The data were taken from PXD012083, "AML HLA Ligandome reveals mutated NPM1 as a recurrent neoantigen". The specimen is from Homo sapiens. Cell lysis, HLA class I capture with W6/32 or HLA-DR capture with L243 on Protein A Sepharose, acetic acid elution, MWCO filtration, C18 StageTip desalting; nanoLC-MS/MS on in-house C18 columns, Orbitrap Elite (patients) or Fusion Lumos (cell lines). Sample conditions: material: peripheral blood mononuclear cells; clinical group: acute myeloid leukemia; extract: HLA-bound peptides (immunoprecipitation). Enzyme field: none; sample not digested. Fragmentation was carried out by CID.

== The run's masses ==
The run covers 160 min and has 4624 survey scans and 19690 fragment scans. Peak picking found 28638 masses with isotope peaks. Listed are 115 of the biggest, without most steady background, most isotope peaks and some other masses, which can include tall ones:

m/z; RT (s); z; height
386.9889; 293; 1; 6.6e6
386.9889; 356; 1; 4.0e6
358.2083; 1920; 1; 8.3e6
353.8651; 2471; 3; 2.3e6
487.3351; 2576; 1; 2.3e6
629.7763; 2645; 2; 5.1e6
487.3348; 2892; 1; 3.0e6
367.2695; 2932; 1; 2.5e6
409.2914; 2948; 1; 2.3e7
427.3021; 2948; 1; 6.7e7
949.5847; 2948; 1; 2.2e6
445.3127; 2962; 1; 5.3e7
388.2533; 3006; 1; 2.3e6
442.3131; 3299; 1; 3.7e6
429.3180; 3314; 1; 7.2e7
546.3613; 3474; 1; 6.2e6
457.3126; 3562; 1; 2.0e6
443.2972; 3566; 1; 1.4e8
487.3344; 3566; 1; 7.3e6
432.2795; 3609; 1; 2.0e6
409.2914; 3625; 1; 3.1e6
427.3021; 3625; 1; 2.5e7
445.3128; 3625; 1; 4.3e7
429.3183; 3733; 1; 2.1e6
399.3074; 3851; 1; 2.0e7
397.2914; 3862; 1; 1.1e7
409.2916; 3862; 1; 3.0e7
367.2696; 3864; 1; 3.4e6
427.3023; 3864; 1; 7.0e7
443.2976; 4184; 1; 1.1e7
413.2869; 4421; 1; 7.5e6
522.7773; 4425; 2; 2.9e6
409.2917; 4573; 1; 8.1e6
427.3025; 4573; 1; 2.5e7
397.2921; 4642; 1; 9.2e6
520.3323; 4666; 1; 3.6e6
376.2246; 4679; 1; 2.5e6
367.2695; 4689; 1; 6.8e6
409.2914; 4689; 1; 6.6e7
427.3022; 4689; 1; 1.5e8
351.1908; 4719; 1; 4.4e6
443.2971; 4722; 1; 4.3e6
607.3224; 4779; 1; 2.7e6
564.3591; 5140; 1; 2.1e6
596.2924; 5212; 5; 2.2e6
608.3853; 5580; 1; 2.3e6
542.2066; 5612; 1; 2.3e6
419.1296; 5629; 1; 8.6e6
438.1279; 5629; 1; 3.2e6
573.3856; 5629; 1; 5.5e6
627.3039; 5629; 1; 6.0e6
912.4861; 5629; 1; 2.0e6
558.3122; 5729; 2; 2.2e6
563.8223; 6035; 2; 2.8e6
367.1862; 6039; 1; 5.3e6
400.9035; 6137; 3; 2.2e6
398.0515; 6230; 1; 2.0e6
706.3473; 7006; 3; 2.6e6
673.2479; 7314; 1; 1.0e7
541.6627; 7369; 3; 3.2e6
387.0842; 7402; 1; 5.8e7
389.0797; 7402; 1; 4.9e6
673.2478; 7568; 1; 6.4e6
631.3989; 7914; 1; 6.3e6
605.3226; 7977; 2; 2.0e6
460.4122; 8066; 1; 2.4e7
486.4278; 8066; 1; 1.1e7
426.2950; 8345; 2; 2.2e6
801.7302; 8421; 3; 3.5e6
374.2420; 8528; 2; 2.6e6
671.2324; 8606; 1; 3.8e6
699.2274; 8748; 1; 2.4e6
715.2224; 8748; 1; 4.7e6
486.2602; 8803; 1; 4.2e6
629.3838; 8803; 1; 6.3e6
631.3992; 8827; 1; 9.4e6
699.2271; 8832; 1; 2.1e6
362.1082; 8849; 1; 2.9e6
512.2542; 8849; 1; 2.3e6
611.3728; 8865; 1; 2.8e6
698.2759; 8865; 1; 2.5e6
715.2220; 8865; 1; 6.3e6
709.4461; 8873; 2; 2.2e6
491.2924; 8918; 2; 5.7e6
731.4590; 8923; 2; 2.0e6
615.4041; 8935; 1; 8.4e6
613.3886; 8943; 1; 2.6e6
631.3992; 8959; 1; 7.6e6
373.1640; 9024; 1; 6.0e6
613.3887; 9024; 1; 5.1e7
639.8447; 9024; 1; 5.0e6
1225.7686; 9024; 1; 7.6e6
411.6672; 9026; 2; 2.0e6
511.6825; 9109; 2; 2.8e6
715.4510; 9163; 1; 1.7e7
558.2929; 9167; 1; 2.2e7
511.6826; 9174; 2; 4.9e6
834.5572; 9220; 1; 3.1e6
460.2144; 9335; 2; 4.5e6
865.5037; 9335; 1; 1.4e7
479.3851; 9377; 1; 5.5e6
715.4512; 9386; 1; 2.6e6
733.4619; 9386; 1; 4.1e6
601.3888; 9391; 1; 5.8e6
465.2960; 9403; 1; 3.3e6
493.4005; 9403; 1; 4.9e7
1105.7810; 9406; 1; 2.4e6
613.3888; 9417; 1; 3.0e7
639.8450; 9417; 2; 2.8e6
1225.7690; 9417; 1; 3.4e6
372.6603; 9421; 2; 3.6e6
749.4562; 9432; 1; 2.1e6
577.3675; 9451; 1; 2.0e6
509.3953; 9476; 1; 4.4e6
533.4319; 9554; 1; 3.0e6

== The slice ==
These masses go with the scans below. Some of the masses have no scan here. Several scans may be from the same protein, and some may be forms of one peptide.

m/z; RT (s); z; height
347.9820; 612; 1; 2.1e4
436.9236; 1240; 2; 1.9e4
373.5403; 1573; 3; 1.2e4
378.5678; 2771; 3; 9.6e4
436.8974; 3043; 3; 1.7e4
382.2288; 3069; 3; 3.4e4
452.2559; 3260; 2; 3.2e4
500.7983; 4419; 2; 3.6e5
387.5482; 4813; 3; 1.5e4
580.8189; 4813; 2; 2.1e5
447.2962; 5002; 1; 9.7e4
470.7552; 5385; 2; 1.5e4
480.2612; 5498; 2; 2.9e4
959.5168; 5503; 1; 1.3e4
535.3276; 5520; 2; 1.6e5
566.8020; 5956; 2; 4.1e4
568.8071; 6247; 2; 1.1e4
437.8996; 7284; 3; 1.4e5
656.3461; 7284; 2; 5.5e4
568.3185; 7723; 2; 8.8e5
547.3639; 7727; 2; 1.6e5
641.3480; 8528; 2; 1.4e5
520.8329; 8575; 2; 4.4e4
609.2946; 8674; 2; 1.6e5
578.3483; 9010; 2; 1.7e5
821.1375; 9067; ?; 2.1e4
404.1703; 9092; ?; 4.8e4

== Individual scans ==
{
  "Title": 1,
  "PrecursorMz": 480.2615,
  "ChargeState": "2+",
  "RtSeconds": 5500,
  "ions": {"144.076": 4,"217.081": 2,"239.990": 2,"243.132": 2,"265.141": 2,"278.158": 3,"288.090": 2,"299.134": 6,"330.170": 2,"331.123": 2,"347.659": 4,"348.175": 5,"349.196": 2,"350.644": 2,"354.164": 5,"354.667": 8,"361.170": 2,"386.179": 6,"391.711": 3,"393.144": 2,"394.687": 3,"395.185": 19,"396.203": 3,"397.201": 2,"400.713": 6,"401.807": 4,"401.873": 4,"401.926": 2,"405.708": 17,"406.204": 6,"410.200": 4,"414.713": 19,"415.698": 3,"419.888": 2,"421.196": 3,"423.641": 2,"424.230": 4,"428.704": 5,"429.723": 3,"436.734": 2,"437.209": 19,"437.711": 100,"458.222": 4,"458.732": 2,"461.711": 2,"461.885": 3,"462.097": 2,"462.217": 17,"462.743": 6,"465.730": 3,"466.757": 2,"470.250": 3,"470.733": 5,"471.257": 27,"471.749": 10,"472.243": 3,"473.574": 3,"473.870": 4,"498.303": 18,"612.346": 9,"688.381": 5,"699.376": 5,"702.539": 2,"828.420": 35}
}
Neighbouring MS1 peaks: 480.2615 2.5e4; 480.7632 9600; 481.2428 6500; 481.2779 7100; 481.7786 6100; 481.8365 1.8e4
Best hit: DRLINSEL
Est. probability: 99%
Other candidates: n/a
Annotated peaks: y2-H2O 243.132 | y3-H2O 330.170 | internal NSE 331.123 | y3 348.175 | b7-H2O²⁺ 405.708 | b7-NH3²⁺ 406.204 | b7²⁺ 414.713 | y4 462.217 | prec-H2O²⁺ 471.257 | prec-NH3²⁺ 471.749 | b4 498.303 | b5 612.346 | y6 688.381 | b6 699.376 | b7 828.420

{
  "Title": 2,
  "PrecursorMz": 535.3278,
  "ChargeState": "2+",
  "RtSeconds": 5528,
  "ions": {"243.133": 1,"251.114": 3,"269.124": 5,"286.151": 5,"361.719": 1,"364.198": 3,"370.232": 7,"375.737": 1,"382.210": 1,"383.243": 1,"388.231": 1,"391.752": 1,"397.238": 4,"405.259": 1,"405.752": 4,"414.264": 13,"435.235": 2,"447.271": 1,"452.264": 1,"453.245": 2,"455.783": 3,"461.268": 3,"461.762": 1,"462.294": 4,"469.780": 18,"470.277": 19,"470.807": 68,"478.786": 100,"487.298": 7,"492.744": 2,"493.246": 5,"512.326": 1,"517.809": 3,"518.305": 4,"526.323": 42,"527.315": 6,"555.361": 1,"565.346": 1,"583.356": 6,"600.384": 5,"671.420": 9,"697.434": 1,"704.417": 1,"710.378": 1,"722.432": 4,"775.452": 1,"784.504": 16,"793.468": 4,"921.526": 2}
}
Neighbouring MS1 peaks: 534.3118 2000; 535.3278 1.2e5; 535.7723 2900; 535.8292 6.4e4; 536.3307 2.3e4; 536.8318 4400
Best hit: ERLAIRAQL
Est. probability: 99%
Other candidates: n/a
Annotated peaks: y2-NH3 243.133 | b2-NH3 269.124 | b2 286.151 | b6-NH3²⁺ 361.719 | b6²⁺ 370.232 | b3-NH3 382.210 | b7-NH3²⁺ 397.238 | b7²⁺ 405.752 | b4-H2O 452.264 | b4-NH3 453.245 | b8-NH3²⁺ 461.268 | y8-NH3²⁺ 462.294 | b8²⁺ 469.780 | b4 470.277 | y8²⁺ 470.807 | y4 487.298 | prec-H2O²⁺ 526.323 | a5 555.361 | b5-H2O 565.346 | b5 583.356 | y5 600.384 | y6 671.420 | b6-NH3 722.432 | y7 784.504 | b7-NH3 793.468 | b8-NH3 921.526

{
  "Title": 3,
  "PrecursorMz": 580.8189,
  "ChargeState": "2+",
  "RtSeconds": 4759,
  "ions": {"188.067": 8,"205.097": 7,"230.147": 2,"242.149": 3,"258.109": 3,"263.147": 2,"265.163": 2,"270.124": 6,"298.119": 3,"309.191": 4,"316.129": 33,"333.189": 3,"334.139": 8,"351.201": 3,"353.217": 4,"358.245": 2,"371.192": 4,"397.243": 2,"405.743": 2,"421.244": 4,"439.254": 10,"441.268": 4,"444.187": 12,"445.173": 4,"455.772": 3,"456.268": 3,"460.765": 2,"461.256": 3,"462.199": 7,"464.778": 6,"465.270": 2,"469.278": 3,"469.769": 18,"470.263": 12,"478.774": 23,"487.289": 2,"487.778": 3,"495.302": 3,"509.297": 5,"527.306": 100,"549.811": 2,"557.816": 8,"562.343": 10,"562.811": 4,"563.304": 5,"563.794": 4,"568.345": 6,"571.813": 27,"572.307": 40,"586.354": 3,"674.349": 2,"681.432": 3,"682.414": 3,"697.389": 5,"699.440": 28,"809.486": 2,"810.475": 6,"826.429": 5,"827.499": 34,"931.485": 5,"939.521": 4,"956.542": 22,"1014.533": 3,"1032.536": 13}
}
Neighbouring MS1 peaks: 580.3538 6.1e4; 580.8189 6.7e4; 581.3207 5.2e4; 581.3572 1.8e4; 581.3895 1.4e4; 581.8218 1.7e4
Best hit: KTKEVIQEW
Est. probability: 90%
Other candidates: KTKEVLQEW, probability 10%
Leucine and isoleucine cannot be told apart here.
Annotated peaks, taking the likeliest candidate: y1 205.097 | b2 230.147 | internal IQ 242.149 | internal QE 258.109 | y2-H2O 316.129 | y2 334.139 | b3 358.245 | internal IQE 371.192 | b7-NH3²⁺ 405.743 | y3-H2O 444.187 | y3-NH3 445.173 | y3 462.199 | b4-H2O 469.278 | b8-H2O²⁺ 469.769 | b4-NH3 470.263 | b8²⁺ 478.774 | b4 487.289 | b5-H2O 568.345 | prec-H2O²⁺ 571.813 | prec-NH3²⁺ 572.307 | b5 586.354 | y5 674.349 | b6-H2O 681.432 | b6-NH3 682.414 | b6 699.440 | b7-H2O 809.486 | b7-NH3 810.475 | b7 827.499 | y7 931.485 | b8-NH3 939.521 | b8 956.542 | y8-H2O 1014.533 | y8 1032.536

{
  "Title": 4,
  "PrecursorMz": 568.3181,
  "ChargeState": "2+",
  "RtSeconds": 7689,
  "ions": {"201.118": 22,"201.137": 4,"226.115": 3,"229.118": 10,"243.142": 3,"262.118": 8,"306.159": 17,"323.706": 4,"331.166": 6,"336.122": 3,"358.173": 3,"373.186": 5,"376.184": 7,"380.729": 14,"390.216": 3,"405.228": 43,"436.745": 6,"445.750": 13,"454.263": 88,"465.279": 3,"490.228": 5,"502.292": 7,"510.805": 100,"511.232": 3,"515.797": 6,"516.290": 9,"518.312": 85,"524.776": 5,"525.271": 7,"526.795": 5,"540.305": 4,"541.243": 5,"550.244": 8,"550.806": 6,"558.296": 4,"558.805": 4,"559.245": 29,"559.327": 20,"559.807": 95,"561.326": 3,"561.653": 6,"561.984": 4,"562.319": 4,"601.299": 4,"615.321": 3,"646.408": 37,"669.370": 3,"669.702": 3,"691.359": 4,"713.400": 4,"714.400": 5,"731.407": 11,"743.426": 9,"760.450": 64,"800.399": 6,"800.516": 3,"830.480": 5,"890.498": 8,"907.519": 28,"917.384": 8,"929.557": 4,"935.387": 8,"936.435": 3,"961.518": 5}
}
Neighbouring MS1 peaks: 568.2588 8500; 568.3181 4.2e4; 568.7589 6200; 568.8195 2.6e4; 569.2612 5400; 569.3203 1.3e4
Best hit: DLFNKLVMR
Est. probability: 99%
Other candidates: n/a
Annotated peaks: b2 229.118 | internal FN 262.118 | y2 306.159 | y5²⁺ 323.706 | b3-H2O 358.173 | b3 376.184 | y6²⁺ 380.729 | internal FNK 390.216 | y3 405.228 | y7-NH3²⁺ 445.750 | y7²⁺ 454.263 | b4 490.228 | y8-NH3²⁺ 502.292 | y8²⁺ 510.805 | y4 518.312 | prec-NH3²⁺ 559.807 | b5-NH3 601.299 | y5 646.408 | b6-H2O 713.400 | b6 731.407 | y6-NH3 743.426 | y6 760.450 | b7 830.480 | y7-NH3 890.498 | y7 907.519 | b8 961.518

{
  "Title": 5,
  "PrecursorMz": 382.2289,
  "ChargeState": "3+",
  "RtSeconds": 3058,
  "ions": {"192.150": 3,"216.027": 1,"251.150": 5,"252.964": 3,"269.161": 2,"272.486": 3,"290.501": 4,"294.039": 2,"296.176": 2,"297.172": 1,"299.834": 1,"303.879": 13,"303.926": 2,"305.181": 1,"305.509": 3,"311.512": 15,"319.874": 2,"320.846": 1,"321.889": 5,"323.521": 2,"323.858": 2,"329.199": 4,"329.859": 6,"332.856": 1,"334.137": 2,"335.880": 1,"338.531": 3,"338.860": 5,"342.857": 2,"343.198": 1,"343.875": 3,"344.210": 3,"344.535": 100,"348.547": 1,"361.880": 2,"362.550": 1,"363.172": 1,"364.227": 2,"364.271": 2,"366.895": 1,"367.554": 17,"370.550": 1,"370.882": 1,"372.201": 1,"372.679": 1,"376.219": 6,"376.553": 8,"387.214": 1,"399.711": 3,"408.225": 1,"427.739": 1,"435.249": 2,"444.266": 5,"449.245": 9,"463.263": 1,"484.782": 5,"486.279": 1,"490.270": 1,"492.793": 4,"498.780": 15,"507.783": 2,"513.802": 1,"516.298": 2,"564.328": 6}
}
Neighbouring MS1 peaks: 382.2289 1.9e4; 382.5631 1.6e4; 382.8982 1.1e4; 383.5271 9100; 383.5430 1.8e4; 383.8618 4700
Best hit: TRNMRRVVL
Est. probability: 85%
Other candidates: n/a
Annotated peaks: a3 344.210 | y8³⁺ 348.547 | b3 372.201 | prec-H2O³⁺ 376.219 | prec-NH3³⁺ 376.553 | b6-NH3²⁺ 399.711 | b6²⁺ 408.225 | y7²⁺ 444.266 | b7-NH3²⁺ 449.245 | b8-NH3²⁺ 498.780 | y8-NH3²⁺ 513.802

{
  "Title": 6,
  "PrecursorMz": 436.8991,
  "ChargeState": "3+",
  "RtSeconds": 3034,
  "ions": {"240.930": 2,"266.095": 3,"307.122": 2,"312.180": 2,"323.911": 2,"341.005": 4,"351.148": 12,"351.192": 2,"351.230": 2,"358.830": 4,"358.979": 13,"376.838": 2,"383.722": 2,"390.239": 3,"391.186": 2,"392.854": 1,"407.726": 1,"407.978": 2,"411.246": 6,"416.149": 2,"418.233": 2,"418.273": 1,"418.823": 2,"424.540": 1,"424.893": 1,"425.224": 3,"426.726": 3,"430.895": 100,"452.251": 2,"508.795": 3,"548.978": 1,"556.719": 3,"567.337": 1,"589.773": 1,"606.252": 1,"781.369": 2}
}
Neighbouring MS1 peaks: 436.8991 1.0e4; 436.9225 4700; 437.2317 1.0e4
Best hit: EYLHAQGVVHR
Est. probability: 99%
Other candidates: n/a
Annotated peaks: y2 312.180 | y7²⁺ 383.722 | b7-H2O²⁺ 391.186 | y3 411.246 | prec-H2O³⁺ 430.895 | y8²⁺ 452.251 | y9²⁺ 508.795 | y5 567.337 | b7-H2O 781.369

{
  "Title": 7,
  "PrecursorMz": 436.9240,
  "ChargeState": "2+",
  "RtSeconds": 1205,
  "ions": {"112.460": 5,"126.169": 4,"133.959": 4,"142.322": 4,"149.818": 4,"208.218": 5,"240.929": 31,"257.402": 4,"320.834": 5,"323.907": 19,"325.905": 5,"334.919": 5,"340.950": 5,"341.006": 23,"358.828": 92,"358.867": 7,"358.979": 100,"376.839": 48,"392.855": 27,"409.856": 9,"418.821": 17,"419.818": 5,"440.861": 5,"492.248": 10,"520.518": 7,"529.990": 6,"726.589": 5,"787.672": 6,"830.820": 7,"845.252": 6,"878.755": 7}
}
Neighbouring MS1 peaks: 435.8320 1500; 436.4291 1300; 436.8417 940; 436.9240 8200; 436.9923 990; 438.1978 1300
Best hit: unassigned

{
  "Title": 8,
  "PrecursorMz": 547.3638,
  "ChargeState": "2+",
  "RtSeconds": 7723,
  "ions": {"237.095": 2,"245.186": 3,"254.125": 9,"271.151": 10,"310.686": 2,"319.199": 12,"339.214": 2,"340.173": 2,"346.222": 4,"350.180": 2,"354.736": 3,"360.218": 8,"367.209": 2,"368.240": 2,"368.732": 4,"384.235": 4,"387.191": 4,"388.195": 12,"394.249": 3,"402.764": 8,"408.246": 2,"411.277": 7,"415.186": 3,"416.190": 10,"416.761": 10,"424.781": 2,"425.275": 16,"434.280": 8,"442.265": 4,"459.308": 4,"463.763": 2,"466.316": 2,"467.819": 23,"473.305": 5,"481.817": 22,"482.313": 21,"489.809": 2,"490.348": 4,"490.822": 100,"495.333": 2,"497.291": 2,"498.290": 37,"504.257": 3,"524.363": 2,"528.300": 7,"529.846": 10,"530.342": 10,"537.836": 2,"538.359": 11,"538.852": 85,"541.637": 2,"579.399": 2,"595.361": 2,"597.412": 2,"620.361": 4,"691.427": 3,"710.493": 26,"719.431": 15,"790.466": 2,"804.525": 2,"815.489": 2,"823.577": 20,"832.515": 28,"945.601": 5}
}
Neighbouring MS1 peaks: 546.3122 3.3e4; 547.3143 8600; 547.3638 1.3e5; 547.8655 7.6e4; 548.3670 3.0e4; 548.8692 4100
Best hit: NRLPRVLIL
Est. probability: 99%
Other candidates: n/a
Annotated peaks: y2 245.186 | b2-NH3 254.125 | b2 271.151 | b5-NH3²⁺ 310.686 | b5²⁺ 319.199 | b6-NH3²⁺ 360.218 | b3-NH3 367.209 | b6²⁺ 368.732 | b3 384.235 | b7-NH3²⁺ 416.761 | b7²⁺ 425.275 | internal LPRV 466.316 | b8-NH3²⁺ 473.305 | b8²⁺ 481.817 | y8²⁺ 490.348 | prec-H2O²⁺ 538.359 | prec-NH3²⁺ 538.852 | internal PRVLI 579.399 | b5-NH3 620.361 | y6 710.493 | b6-NH3 719.431 | y7 823.577 | b7-NH3 832.515 | b8-NH3 945.601

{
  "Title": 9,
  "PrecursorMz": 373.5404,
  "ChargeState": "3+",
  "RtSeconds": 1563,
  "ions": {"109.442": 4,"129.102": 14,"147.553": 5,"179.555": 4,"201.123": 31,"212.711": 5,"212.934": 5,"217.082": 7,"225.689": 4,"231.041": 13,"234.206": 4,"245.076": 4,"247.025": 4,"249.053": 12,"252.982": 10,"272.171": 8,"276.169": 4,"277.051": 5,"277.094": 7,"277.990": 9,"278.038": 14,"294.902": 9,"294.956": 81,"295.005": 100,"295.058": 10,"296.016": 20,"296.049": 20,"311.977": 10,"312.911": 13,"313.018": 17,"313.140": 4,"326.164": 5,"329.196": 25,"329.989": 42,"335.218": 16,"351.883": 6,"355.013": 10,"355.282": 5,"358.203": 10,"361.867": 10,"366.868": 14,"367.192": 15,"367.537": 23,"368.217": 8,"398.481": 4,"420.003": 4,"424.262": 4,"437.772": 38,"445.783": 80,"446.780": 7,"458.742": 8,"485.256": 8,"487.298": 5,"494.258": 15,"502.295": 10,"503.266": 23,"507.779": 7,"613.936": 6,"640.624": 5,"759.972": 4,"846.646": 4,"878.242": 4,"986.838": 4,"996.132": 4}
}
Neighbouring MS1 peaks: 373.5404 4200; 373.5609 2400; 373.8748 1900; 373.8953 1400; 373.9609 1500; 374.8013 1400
Best hit: DEHLRHKAL
Est. probability: 90%
Other candidates: n/a
Annotated peaks: a2 217.082 | b2 245.076 | b5²⁺ 326.164 | prec-H2O³⁺ 367.537 | y7²⁺ 437.772 | b7²⁺ 458.742 | b8-H2O²⁺ 485.256 | b8²⁺ 494.258 | y8²⁺ 502.295

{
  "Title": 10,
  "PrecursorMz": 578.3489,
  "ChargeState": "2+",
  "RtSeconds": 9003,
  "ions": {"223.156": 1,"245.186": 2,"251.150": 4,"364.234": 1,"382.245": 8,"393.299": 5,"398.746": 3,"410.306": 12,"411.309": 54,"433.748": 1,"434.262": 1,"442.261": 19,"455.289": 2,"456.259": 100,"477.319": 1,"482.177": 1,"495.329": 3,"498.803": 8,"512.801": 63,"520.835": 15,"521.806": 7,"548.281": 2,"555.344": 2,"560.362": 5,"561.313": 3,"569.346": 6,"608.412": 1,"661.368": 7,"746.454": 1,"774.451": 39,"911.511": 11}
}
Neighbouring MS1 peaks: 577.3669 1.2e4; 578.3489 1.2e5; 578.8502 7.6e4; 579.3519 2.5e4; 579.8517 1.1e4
Best hit: DRYLLLHLL
Est. probability: 99%
Other candidates: n/a
Annotated peaks: internal LH-CO 223.156 | y2 245.186 | internal LH 251.150 | y3-H2O 364.234 | y3 382.245 | b7²⁺ 456.259 | y4-H2O 477.319 | y4 495.329 | b8²⁺ 512.801 | y8²⁺ 520.835 | b4 548.281 | prec-H2O²⁺ 569.346 | y5 608.412 | b5 661.368 | a6 746.454 | b6 774.451 | b7 911.511

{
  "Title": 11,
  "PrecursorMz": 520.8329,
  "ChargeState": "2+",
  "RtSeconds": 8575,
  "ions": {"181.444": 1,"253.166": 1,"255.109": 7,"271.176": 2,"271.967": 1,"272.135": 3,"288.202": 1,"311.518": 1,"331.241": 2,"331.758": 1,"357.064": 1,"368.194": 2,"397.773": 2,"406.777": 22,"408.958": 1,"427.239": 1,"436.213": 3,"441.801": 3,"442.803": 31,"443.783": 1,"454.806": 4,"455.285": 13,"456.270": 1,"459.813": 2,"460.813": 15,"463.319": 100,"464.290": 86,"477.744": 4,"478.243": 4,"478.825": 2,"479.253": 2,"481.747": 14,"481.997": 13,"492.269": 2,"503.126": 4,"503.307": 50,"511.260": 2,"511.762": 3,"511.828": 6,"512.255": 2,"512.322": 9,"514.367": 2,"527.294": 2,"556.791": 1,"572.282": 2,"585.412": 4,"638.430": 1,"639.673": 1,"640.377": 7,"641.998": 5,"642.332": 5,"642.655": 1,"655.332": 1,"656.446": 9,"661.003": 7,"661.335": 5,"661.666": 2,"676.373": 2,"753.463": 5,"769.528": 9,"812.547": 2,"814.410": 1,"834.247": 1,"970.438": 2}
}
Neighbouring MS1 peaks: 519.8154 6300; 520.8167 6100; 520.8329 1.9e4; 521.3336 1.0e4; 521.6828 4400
Best hit: DRLAALLRL
Est. probability: 99%
Other candidates: n/a
Annotated peaks: b2-NH3 255.109 | y2-NH3 271.176 | b2 272.135 | y2 288.202 | b3-NH3 368.194 | y8-NH3²⁺ 454.806 | b8²⁺ 455.285 | y8²⁺ 463.319 | prec-H2O²⁺ 511.828 | prec-NH3²⁺ 512.322 | y4 514.367 | b5 527.294 | y5 585.412 | b6 640.377 | y6 656.446 | b7 753.463 | y7 769.528

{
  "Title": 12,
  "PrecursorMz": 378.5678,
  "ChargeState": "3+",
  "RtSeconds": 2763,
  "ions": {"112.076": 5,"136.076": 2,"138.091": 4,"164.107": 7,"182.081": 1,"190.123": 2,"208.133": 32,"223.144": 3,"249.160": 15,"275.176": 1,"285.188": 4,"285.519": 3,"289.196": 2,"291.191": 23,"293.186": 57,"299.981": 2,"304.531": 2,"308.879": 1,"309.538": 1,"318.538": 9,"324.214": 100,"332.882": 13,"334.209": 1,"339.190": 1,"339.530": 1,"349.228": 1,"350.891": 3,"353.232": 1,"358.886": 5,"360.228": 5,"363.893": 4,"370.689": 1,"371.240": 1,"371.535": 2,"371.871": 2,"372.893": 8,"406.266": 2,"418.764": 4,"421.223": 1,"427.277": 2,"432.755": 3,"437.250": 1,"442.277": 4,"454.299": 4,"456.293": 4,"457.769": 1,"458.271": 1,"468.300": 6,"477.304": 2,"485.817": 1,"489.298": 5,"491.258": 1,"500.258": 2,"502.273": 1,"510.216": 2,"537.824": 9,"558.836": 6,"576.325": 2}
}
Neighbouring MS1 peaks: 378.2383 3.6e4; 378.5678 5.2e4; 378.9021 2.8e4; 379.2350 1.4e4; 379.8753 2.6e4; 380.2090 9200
Best hit: RITAVRRVY
Est. probability: 90%
Other candidates: n/a
Annotated peaks: Imm-Y 136.076 | y1 182.081 | b6²⁺ 349.228 | b3-H2O 353.232 | b3 371.240 | prec-NH3³⁺ 372.893 | b7-NH3²⁺ 418.764 | b7²⁺ 427.277 | y7²⁺ 432.755 | y3 437.250 | b4 442.277 | b8-NH3²⁺ 468.300 | y8²⁺ 489.298 | y4-NH3 576.325

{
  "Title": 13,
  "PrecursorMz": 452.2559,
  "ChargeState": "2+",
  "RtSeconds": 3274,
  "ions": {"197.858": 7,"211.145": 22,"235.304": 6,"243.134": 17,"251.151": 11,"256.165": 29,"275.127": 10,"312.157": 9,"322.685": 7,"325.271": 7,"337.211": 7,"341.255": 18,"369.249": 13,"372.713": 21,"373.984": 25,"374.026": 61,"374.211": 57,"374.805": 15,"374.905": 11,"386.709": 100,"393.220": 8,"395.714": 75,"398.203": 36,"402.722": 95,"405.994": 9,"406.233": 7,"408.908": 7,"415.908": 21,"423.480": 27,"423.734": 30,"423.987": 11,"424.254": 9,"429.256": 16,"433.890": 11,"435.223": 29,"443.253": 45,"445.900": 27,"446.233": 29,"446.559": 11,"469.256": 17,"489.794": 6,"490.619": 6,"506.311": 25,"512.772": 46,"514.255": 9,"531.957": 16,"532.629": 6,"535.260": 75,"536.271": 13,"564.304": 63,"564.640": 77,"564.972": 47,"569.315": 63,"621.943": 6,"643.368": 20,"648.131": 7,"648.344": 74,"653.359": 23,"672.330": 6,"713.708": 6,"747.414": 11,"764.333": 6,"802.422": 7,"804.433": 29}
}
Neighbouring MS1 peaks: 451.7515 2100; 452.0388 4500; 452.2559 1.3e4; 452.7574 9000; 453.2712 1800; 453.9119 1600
Best hit: VGVIHHEL
Est. probability: 99%
Other candidates: n/a
Annotated peaks: y2-H2O 243.134 | b3 256.165 | a4 341.255 | b4 369.249 | y6²⁺ 374.211 | b7²⁺ 386.709 | y3 398.203 | y7²⁺ 402.722 | prec-H2O²⁺ 443.253 | b5 506.311 | y4 535.260 | b6 643.368 | y5 648.344 | y6 747.414 | y7 804.433

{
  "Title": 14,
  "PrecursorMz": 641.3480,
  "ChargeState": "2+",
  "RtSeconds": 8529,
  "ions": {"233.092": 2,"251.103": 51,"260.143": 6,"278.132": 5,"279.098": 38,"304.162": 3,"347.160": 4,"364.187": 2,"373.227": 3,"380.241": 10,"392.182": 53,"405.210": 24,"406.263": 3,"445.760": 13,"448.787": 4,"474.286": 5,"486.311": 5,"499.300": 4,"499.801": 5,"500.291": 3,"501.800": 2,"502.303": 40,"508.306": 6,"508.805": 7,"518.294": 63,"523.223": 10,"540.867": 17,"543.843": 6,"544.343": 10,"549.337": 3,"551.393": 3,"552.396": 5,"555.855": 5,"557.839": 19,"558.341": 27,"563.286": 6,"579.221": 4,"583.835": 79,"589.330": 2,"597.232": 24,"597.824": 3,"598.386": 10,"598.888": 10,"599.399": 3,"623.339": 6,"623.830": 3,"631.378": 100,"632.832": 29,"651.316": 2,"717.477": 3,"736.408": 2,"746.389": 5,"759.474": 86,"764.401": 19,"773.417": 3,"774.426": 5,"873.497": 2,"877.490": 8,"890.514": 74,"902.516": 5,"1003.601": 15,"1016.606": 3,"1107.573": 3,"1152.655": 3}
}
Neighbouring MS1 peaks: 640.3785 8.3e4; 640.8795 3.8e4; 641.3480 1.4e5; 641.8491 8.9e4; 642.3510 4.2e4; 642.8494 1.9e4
Best hit: DYLMKILTER
Est. probability: 99%
Other candidates: n/a
Annotated peaks: a2 251.103 | internal MK 260.143 | b2 279.098 | y2 304.162 | a3 364.187 | internal LMK 373.227 | y6²⁺ 380.241 | b3 392.182 | y3 405.210 | y7²⁺ 445.760 | internal LMKI 486.311 | y8²⁺ 502.303 | y4 518.294 | b4 523.223 | y9²⁺ 583.835 | y5 631.378 | prec-NH3²⁺ 632.832 | b5 651.316 | a6 736.408 | b6-H2O 746.389 | y6 759.474 | b6 764.401 | b7 877.490 | y7 890.514 | y8 1003.601 | b9 1107.573

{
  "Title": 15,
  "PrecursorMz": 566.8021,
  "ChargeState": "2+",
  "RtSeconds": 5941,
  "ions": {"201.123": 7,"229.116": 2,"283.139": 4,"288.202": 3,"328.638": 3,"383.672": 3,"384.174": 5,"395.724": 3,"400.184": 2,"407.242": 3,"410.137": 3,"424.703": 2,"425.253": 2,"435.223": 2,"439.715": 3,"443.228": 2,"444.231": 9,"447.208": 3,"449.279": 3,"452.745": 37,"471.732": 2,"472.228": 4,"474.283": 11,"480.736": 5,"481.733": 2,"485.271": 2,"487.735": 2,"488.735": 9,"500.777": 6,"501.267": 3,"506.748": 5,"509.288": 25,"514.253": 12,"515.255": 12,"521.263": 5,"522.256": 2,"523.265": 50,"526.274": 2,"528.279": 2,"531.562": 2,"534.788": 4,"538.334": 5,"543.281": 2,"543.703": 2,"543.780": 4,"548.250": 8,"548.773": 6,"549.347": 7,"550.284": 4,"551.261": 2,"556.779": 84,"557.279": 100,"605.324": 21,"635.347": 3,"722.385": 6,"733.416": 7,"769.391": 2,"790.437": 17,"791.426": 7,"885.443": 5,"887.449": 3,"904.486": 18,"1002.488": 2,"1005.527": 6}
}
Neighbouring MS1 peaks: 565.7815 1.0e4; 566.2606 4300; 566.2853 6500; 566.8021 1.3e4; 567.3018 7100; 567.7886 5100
Best hit: DINGKMWLR
Est. probability: 99%
Other candidates: n/a
Annotated peaks: a2 201.123 | b2 229.116 | y2 288.202 | y6²⁺ 395.724 | b4 400.184 | y7-NH3²⁺ 444.231 | y7²⁺ 452.745 | y3 474.283 | y8-NH3²⁺ 500.777 | y8²⁺ 509.288 | b5 528.279 | y4 605.324 | y5 733.416 | y6 790.437 | y7-NH3 887.449 | y7 904.486

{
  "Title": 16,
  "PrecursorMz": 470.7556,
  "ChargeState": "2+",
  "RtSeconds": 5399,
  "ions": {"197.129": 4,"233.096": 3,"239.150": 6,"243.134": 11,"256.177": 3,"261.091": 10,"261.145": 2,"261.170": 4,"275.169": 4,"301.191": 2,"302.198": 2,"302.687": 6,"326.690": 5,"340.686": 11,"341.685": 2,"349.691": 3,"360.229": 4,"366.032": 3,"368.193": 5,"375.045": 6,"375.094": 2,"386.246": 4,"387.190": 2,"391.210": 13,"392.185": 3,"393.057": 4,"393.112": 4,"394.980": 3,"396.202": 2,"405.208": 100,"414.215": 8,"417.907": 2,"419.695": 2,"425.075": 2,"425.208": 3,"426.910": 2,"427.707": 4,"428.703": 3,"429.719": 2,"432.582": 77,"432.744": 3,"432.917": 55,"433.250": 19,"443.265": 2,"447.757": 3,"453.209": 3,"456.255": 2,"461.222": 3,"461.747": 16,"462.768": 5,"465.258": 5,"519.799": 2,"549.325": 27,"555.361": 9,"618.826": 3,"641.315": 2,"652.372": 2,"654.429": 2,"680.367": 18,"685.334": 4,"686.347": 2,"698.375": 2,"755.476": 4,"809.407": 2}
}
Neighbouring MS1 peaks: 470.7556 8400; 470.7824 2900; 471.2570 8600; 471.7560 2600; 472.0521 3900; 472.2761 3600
Best hit: VRVGHMEL
Est. probability: 98%
Other candidates: n/a
Annotated peaks: b2-NH3 239.150 | y2-H2O 243.134 | b2 256.177 | y2 261.145 | b5²⁺ 275.169 | b6²⁺ 340.686 | y3 392.185 | b7-H2O²⁺ 396.202 | b7²⁺ 405.208 | prec-H2O²⁺ 461.747 | b5 549.325 | a6 652.372 | b6 680.367 | y6 685.334 | b7 809.407

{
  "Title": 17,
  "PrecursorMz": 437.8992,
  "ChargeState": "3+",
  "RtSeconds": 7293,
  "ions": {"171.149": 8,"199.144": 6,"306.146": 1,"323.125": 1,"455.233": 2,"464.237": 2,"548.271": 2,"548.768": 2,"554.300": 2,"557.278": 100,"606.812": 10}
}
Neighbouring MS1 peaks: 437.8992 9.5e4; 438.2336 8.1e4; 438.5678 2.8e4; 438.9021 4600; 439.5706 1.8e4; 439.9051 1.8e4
Best hit: VVWENKHITW
Est. probability: 99%
Other candidates: n/a
Annotated peaks: a2 171.149 | b2 199.144 | y2 306.146 | y7-H2O²⁺ 455.233 | y7²⁺ 464.237 | y8-H2O²⁺ 548.271 | y8-NH3²⁺ 548.768 | b9²⁺ 554.300 | y8²⁺ 557.278 | y9²⁺ 606.812

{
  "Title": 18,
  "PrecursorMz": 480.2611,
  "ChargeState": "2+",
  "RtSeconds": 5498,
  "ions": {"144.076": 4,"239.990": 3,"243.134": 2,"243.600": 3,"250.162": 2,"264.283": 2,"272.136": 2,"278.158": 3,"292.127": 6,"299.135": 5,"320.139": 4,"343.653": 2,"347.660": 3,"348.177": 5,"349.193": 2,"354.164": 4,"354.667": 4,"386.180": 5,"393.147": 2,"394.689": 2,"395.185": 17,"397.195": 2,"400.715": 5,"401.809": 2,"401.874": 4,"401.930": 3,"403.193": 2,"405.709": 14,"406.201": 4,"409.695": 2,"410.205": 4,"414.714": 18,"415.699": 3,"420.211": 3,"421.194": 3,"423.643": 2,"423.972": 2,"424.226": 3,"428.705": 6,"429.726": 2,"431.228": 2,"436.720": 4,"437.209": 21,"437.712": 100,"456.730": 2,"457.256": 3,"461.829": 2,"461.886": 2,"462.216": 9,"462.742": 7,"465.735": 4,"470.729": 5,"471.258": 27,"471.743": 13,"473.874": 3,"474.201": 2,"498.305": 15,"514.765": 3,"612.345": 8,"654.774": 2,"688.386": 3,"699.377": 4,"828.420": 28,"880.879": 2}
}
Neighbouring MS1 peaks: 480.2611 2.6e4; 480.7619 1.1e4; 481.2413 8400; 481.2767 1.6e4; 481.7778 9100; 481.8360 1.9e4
Same precursor as scan 1 and at about the same time. Shared peaks include scan 1's b4, b5, b6, b7, b7²⁺, y3, y4 and y6.
Best hit: DRLINSEL
Est. probability: 99%
Other candidates: n/a
Annotated peaks: y2-H2O 243.134 | b2 272.136 | y3 348.177 | b7-H2O²⁺ 405.709 | b7-NH3²⁺ 406.201 | b7²⁺ 414.714 | y4 462.216 | prec-H2O²⁺ 471.258 | prec-NH3²⁺ 471.743 | b4 498.305 | b5 612.345 | y6 688.386 | b6 699.377 | b7 828.420

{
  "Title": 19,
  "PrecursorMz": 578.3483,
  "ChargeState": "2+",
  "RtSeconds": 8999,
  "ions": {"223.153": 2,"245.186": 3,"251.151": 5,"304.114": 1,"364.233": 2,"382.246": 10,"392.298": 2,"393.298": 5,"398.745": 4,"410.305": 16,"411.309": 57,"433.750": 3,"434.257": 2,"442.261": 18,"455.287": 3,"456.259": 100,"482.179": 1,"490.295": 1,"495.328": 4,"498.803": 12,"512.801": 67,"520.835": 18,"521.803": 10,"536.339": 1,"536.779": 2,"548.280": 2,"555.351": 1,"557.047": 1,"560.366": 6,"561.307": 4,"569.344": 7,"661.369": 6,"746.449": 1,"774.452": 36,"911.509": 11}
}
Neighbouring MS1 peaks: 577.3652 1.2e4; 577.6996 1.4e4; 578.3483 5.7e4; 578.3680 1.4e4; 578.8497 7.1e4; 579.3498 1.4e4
The same precursor as scan 10 and at about the same time. The peaks in common include scan 10's b6, b7, b7²⁺, b8²⁺, y2, y3, y4 and y8²⁺.
Best hit: DRYLLLHLL
Est. probability: 99%
Other candidates: n/a
Annotated peaks: y2 245.186 | internal LH 251.151 | y3-H2O 364.233 | y3 382.246 | b7²⁺ 456.259 | y4 495.328 | b8²⁺ 512.801 | y8²⁺ 520.835 | b4 548.280 | prec-H2O²⁺ 569.344 | b5 661.369 | b6 774.452 | b7 911.509

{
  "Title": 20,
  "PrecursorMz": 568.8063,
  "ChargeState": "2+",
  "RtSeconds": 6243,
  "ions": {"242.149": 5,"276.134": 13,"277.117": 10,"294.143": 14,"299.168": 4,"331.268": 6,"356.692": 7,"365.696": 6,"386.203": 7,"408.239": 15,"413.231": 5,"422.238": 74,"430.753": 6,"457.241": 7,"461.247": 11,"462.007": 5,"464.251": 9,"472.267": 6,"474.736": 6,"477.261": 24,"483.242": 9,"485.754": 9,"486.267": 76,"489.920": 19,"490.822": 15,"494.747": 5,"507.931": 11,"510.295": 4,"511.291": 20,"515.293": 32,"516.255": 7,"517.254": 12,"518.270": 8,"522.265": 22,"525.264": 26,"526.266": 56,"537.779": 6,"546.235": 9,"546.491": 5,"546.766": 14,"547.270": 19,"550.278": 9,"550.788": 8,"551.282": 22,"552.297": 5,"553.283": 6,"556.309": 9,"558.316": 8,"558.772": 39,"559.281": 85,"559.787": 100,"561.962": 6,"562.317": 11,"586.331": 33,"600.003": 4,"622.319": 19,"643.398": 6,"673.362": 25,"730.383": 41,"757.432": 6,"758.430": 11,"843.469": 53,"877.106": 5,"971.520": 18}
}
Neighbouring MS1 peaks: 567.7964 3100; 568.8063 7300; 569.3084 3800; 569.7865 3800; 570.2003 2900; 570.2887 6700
Best hit: RTSAVASGLQF
Est. probability: 99%
Other candidates: n/a
Annotated peaks: internal LQ 242.149 | y2-H2O 276.134 | y2-NH3 277.117 | y2 294.143 | internal GLQ 299.168 | b8-H2O²⁺ 356.692 | b8²⁺ 365.696 | internal SGLQ 386.203 | b9-H2O²⁺ 413.231 | b9²⁺ 422.238 | y4 464.251 | b10-H2O²⁺ 477.261 | b10²⁺ 486.267 | b5 515.293 | y5 551.282 | b6 586.331 | y6 622.319 | b7 673.362 | b8 730.383 | b9 843.469 | b10 971.520

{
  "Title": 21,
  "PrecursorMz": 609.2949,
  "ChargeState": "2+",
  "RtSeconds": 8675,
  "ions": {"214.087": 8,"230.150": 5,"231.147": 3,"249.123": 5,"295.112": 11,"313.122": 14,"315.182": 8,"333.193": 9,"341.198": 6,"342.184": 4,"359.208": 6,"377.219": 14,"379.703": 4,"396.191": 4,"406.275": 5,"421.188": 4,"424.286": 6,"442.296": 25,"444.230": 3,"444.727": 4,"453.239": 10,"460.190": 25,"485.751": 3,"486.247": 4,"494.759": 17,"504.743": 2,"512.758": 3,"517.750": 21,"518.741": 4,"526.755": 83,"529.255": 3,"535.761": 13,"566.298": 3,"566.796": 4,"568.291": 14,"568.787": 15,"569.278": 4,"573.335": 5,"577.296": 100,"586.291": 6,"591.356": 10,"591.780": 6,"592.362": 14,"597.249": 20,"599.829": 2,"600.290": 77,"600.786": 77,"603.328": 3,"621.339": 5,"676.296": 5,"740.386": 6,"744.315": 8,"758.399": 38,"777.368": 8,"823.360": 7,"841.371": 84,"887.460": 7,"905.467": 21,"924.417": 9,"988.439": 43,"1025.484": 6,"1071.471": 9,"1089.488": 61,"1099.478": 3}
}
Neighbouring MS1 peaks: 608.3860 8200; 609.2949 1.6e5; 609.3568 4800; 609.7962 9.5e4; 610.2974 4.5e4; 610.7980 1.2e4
Best hit: KTFPFHFM(ox)F
Est. probability: 99%
Other candidates: n/a
Annotated peaks: b2 230.150 | y2-CH4SO 249.123 | y2-H2O 295.112 | y2 313.122 | b3-H2O 359.208 | b3 377.219 | b6²⁺ 379.703 | y3-CH4SO 396.191 | y6²⁺ 421.188 | b7-H2O²⁺ 444.230 | b7-NH3²⁺ 444.727 | b7²⁺ 453.239 | y3 460.190 | b8-H2O²⁺ 517.750 | b8²⁺ 526.755 | internal FPFH 529.255 | prec-CH4SO²⁺ 577.296 | y4 597.249 | prec-H2O²⁺ 600.290 | prec-NH3²⁺ 600.786 | b5-H2O 603.328 | b5 621.339 | internal PFHFM(ox) 676.296 | b6-H2O 740.386 | y5 744.315 | b6 758.399 | y6-CH4SO 777.368 | y6 841.371 | b7-H2O 887.460 | b7 905.467 | y7 988.439 | y8-CH4SO 1025.484 | y8-H2O 1071.471 | y8 1089.488

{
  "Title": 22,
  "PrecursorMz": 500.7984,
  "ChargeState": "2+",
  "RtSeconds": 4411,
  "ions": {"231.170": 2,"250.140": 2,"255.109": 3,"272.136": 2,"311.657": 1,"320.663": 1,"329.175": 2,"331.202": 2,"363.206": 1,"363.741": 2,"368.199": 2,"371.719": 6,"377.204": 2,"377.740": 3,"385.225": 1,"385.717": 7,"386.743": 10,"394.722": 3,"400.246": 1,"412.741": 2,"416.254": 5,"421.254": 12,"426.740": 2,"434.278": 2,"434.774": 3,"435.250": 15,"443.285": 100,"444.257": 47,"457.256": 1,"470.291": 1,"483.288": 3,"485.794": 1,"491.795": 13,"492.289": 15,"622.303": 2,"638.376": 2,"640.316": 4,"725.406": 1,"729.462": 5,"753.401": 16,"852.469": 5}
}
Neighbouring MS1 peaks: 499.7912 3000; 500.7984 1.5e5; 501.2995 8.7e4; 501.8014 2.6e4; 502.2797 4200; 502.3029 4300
Best hit: DRARASLVL
Est. probability: 99%
Other candidates: n/a
Annotated peaks: y2 231.170 | b4²⁺ 250.140 | b2-NH3 255.109 | b2 272.136 | b6-NH3²⁺ 320.663 | b6²⁺ 329.175 | b7-NH3²⁺ 377.204 | b7²⁺ 385.717 | b8-NH3²⁺ 426.740 | y8-H2O²⁺ 434.278 | y8-NH3²⁺ 434.774 | b8²⁺ 435.250 | y8²⁺ 443.285 | prec-H2O²⁺ 491.795 | prec-NH3²⁺ 492.289 | b6-NH3 640.316 | y7 729.462 | b7-NH3 753.401 | b8-NH3 852.469

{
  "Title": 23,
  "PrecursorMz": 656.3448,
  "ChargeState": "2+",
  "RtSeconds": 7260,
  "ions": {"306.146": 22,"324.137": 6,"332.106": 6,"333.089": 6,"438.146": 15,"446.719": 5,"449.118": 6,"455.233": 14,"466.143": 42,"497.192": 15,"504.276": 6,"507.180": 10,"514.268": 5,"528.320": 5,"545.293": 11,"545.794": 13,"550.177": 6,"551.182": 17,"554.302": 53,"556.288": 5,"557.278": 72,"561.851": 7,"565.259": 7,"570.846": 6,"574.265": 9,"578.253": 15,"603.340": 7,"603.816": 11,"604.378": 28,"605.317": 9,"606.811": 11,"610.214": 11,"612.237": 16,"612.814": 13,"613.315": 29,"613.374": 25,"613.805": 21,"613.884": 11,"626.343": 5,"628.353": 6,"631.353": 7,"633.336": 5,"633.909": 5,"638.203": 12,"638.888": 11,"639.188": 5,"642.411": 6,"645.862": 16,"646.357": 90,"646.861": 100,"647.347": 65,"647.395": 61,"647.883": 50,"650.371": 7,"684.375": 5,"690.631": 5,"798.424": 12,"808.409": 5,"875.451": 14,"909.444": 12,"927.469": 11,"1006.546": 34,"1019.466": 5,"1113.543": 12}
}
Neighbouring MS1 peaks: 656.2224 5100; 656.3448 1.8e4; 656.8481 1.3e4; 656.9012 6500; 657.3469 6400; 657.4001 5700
The same neutral mass as scan 17, at another charge. Shared peaks include scan 17's b9²⁺, y2, y8²⁺ and y9²⁺.
Best hit: VVWENKHITW
Est. probability: 99%
Other candidates: n/a
Annotated peaks: y2 306.146 | y7-H2O²⁺ 455.233 | b4 514.268 | b9-H2O²⁺ 545.293 | b9-NH3²⁺ 545.794 | b9²⁺ 554.302 | y4 556.288 | y8²⁺ 557.278 | y9²⁺ 606.811 | prec-H2O²⁺ 647.347 | y5 684.375 | y6 798.424 | b7-H2O 875.451 | y7 927.469 | b8 1006.546 | y8 1113.543

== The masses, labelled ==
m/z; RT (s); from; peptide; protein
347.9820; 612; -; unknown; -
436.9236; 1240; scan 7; unknown; -
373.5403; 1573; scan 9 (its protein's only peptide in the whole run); DEHLRHKAL; GCNT1 (rests on one peptide)
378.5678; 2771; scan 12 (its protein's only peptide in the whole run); RITAVRRVY; CSTF3 (rests on one peptide)
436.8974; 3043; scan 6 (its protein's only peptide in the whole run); EYLHAQGVVHR; RPS6KA3 (rests on one peptide)
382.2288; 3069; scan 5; TRNMRRVVL; RNF213
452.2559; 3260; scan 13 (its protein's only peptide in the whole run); VGVIHHEL; MED13L (rests on one peptide)
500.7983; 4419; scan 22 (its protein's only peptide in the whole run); DRARASLVL; TAPBPL (rests on one peptide)
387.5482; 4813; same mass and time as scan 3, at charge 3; KTKEVIQEW; TLN1 (or a close relative)
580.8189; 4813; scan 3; KTKEVIQEW; TLN1 (or a close relative)
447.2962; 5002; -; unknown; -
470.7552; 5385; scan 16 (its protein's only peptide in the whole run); VRVGHMEL; DOCK5 (rests on one peptide)
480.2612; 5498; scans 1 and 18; DRLINSEL; HGSNAT
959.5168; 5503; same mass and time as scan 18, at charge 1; DRLINSEL; HGSNAT
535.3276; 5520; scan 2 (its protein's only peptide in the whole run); ERLAIRAQL; NDUFB4 (rests on one peptide)
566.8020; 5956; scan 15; DINGKMWLR; RNF213
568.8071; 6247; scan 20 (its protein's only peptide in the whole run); RTSAVASGLQF; WDFY2 (rests on one peptide)
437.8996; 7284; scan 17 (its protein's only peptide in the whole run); VVWENKHITW; CPSF1 (rests on one peptide)
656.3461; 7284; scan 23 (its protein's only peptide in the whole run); VVWENKHITW; CPSF1 (rests on one peptide)
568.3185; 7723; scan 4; DLFNKLVMR; WASHC1 (or a close relative)
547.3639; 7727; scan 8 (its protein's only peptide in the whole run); NRLPRVLIL; USP37 (rests on one peptide)
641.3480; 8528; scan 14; DYLMKILTER; ACTG1 (or a close relative)
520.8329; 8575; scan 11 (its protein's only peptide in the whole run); DRLAALLRL; ATG2A (rests on one peptide)
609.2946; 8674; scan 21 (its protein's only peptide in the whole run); KTFPFHFM(ox)F; GUCY1A1 (rests on one peptide)
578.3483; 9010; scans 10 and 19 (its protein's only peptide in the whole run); DRYLLLHLL; TLK2 (rests on one peptide)
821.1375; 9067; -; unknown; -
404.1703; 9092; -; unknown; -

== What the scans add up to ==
- Scans 5 and 15: 2 peptides of E3 ubiquitin-protein ligase RNF213 (RNF213, Q63HN8). These scans cover residues 2081-2089 and 3555-3563 of its 5207 residues.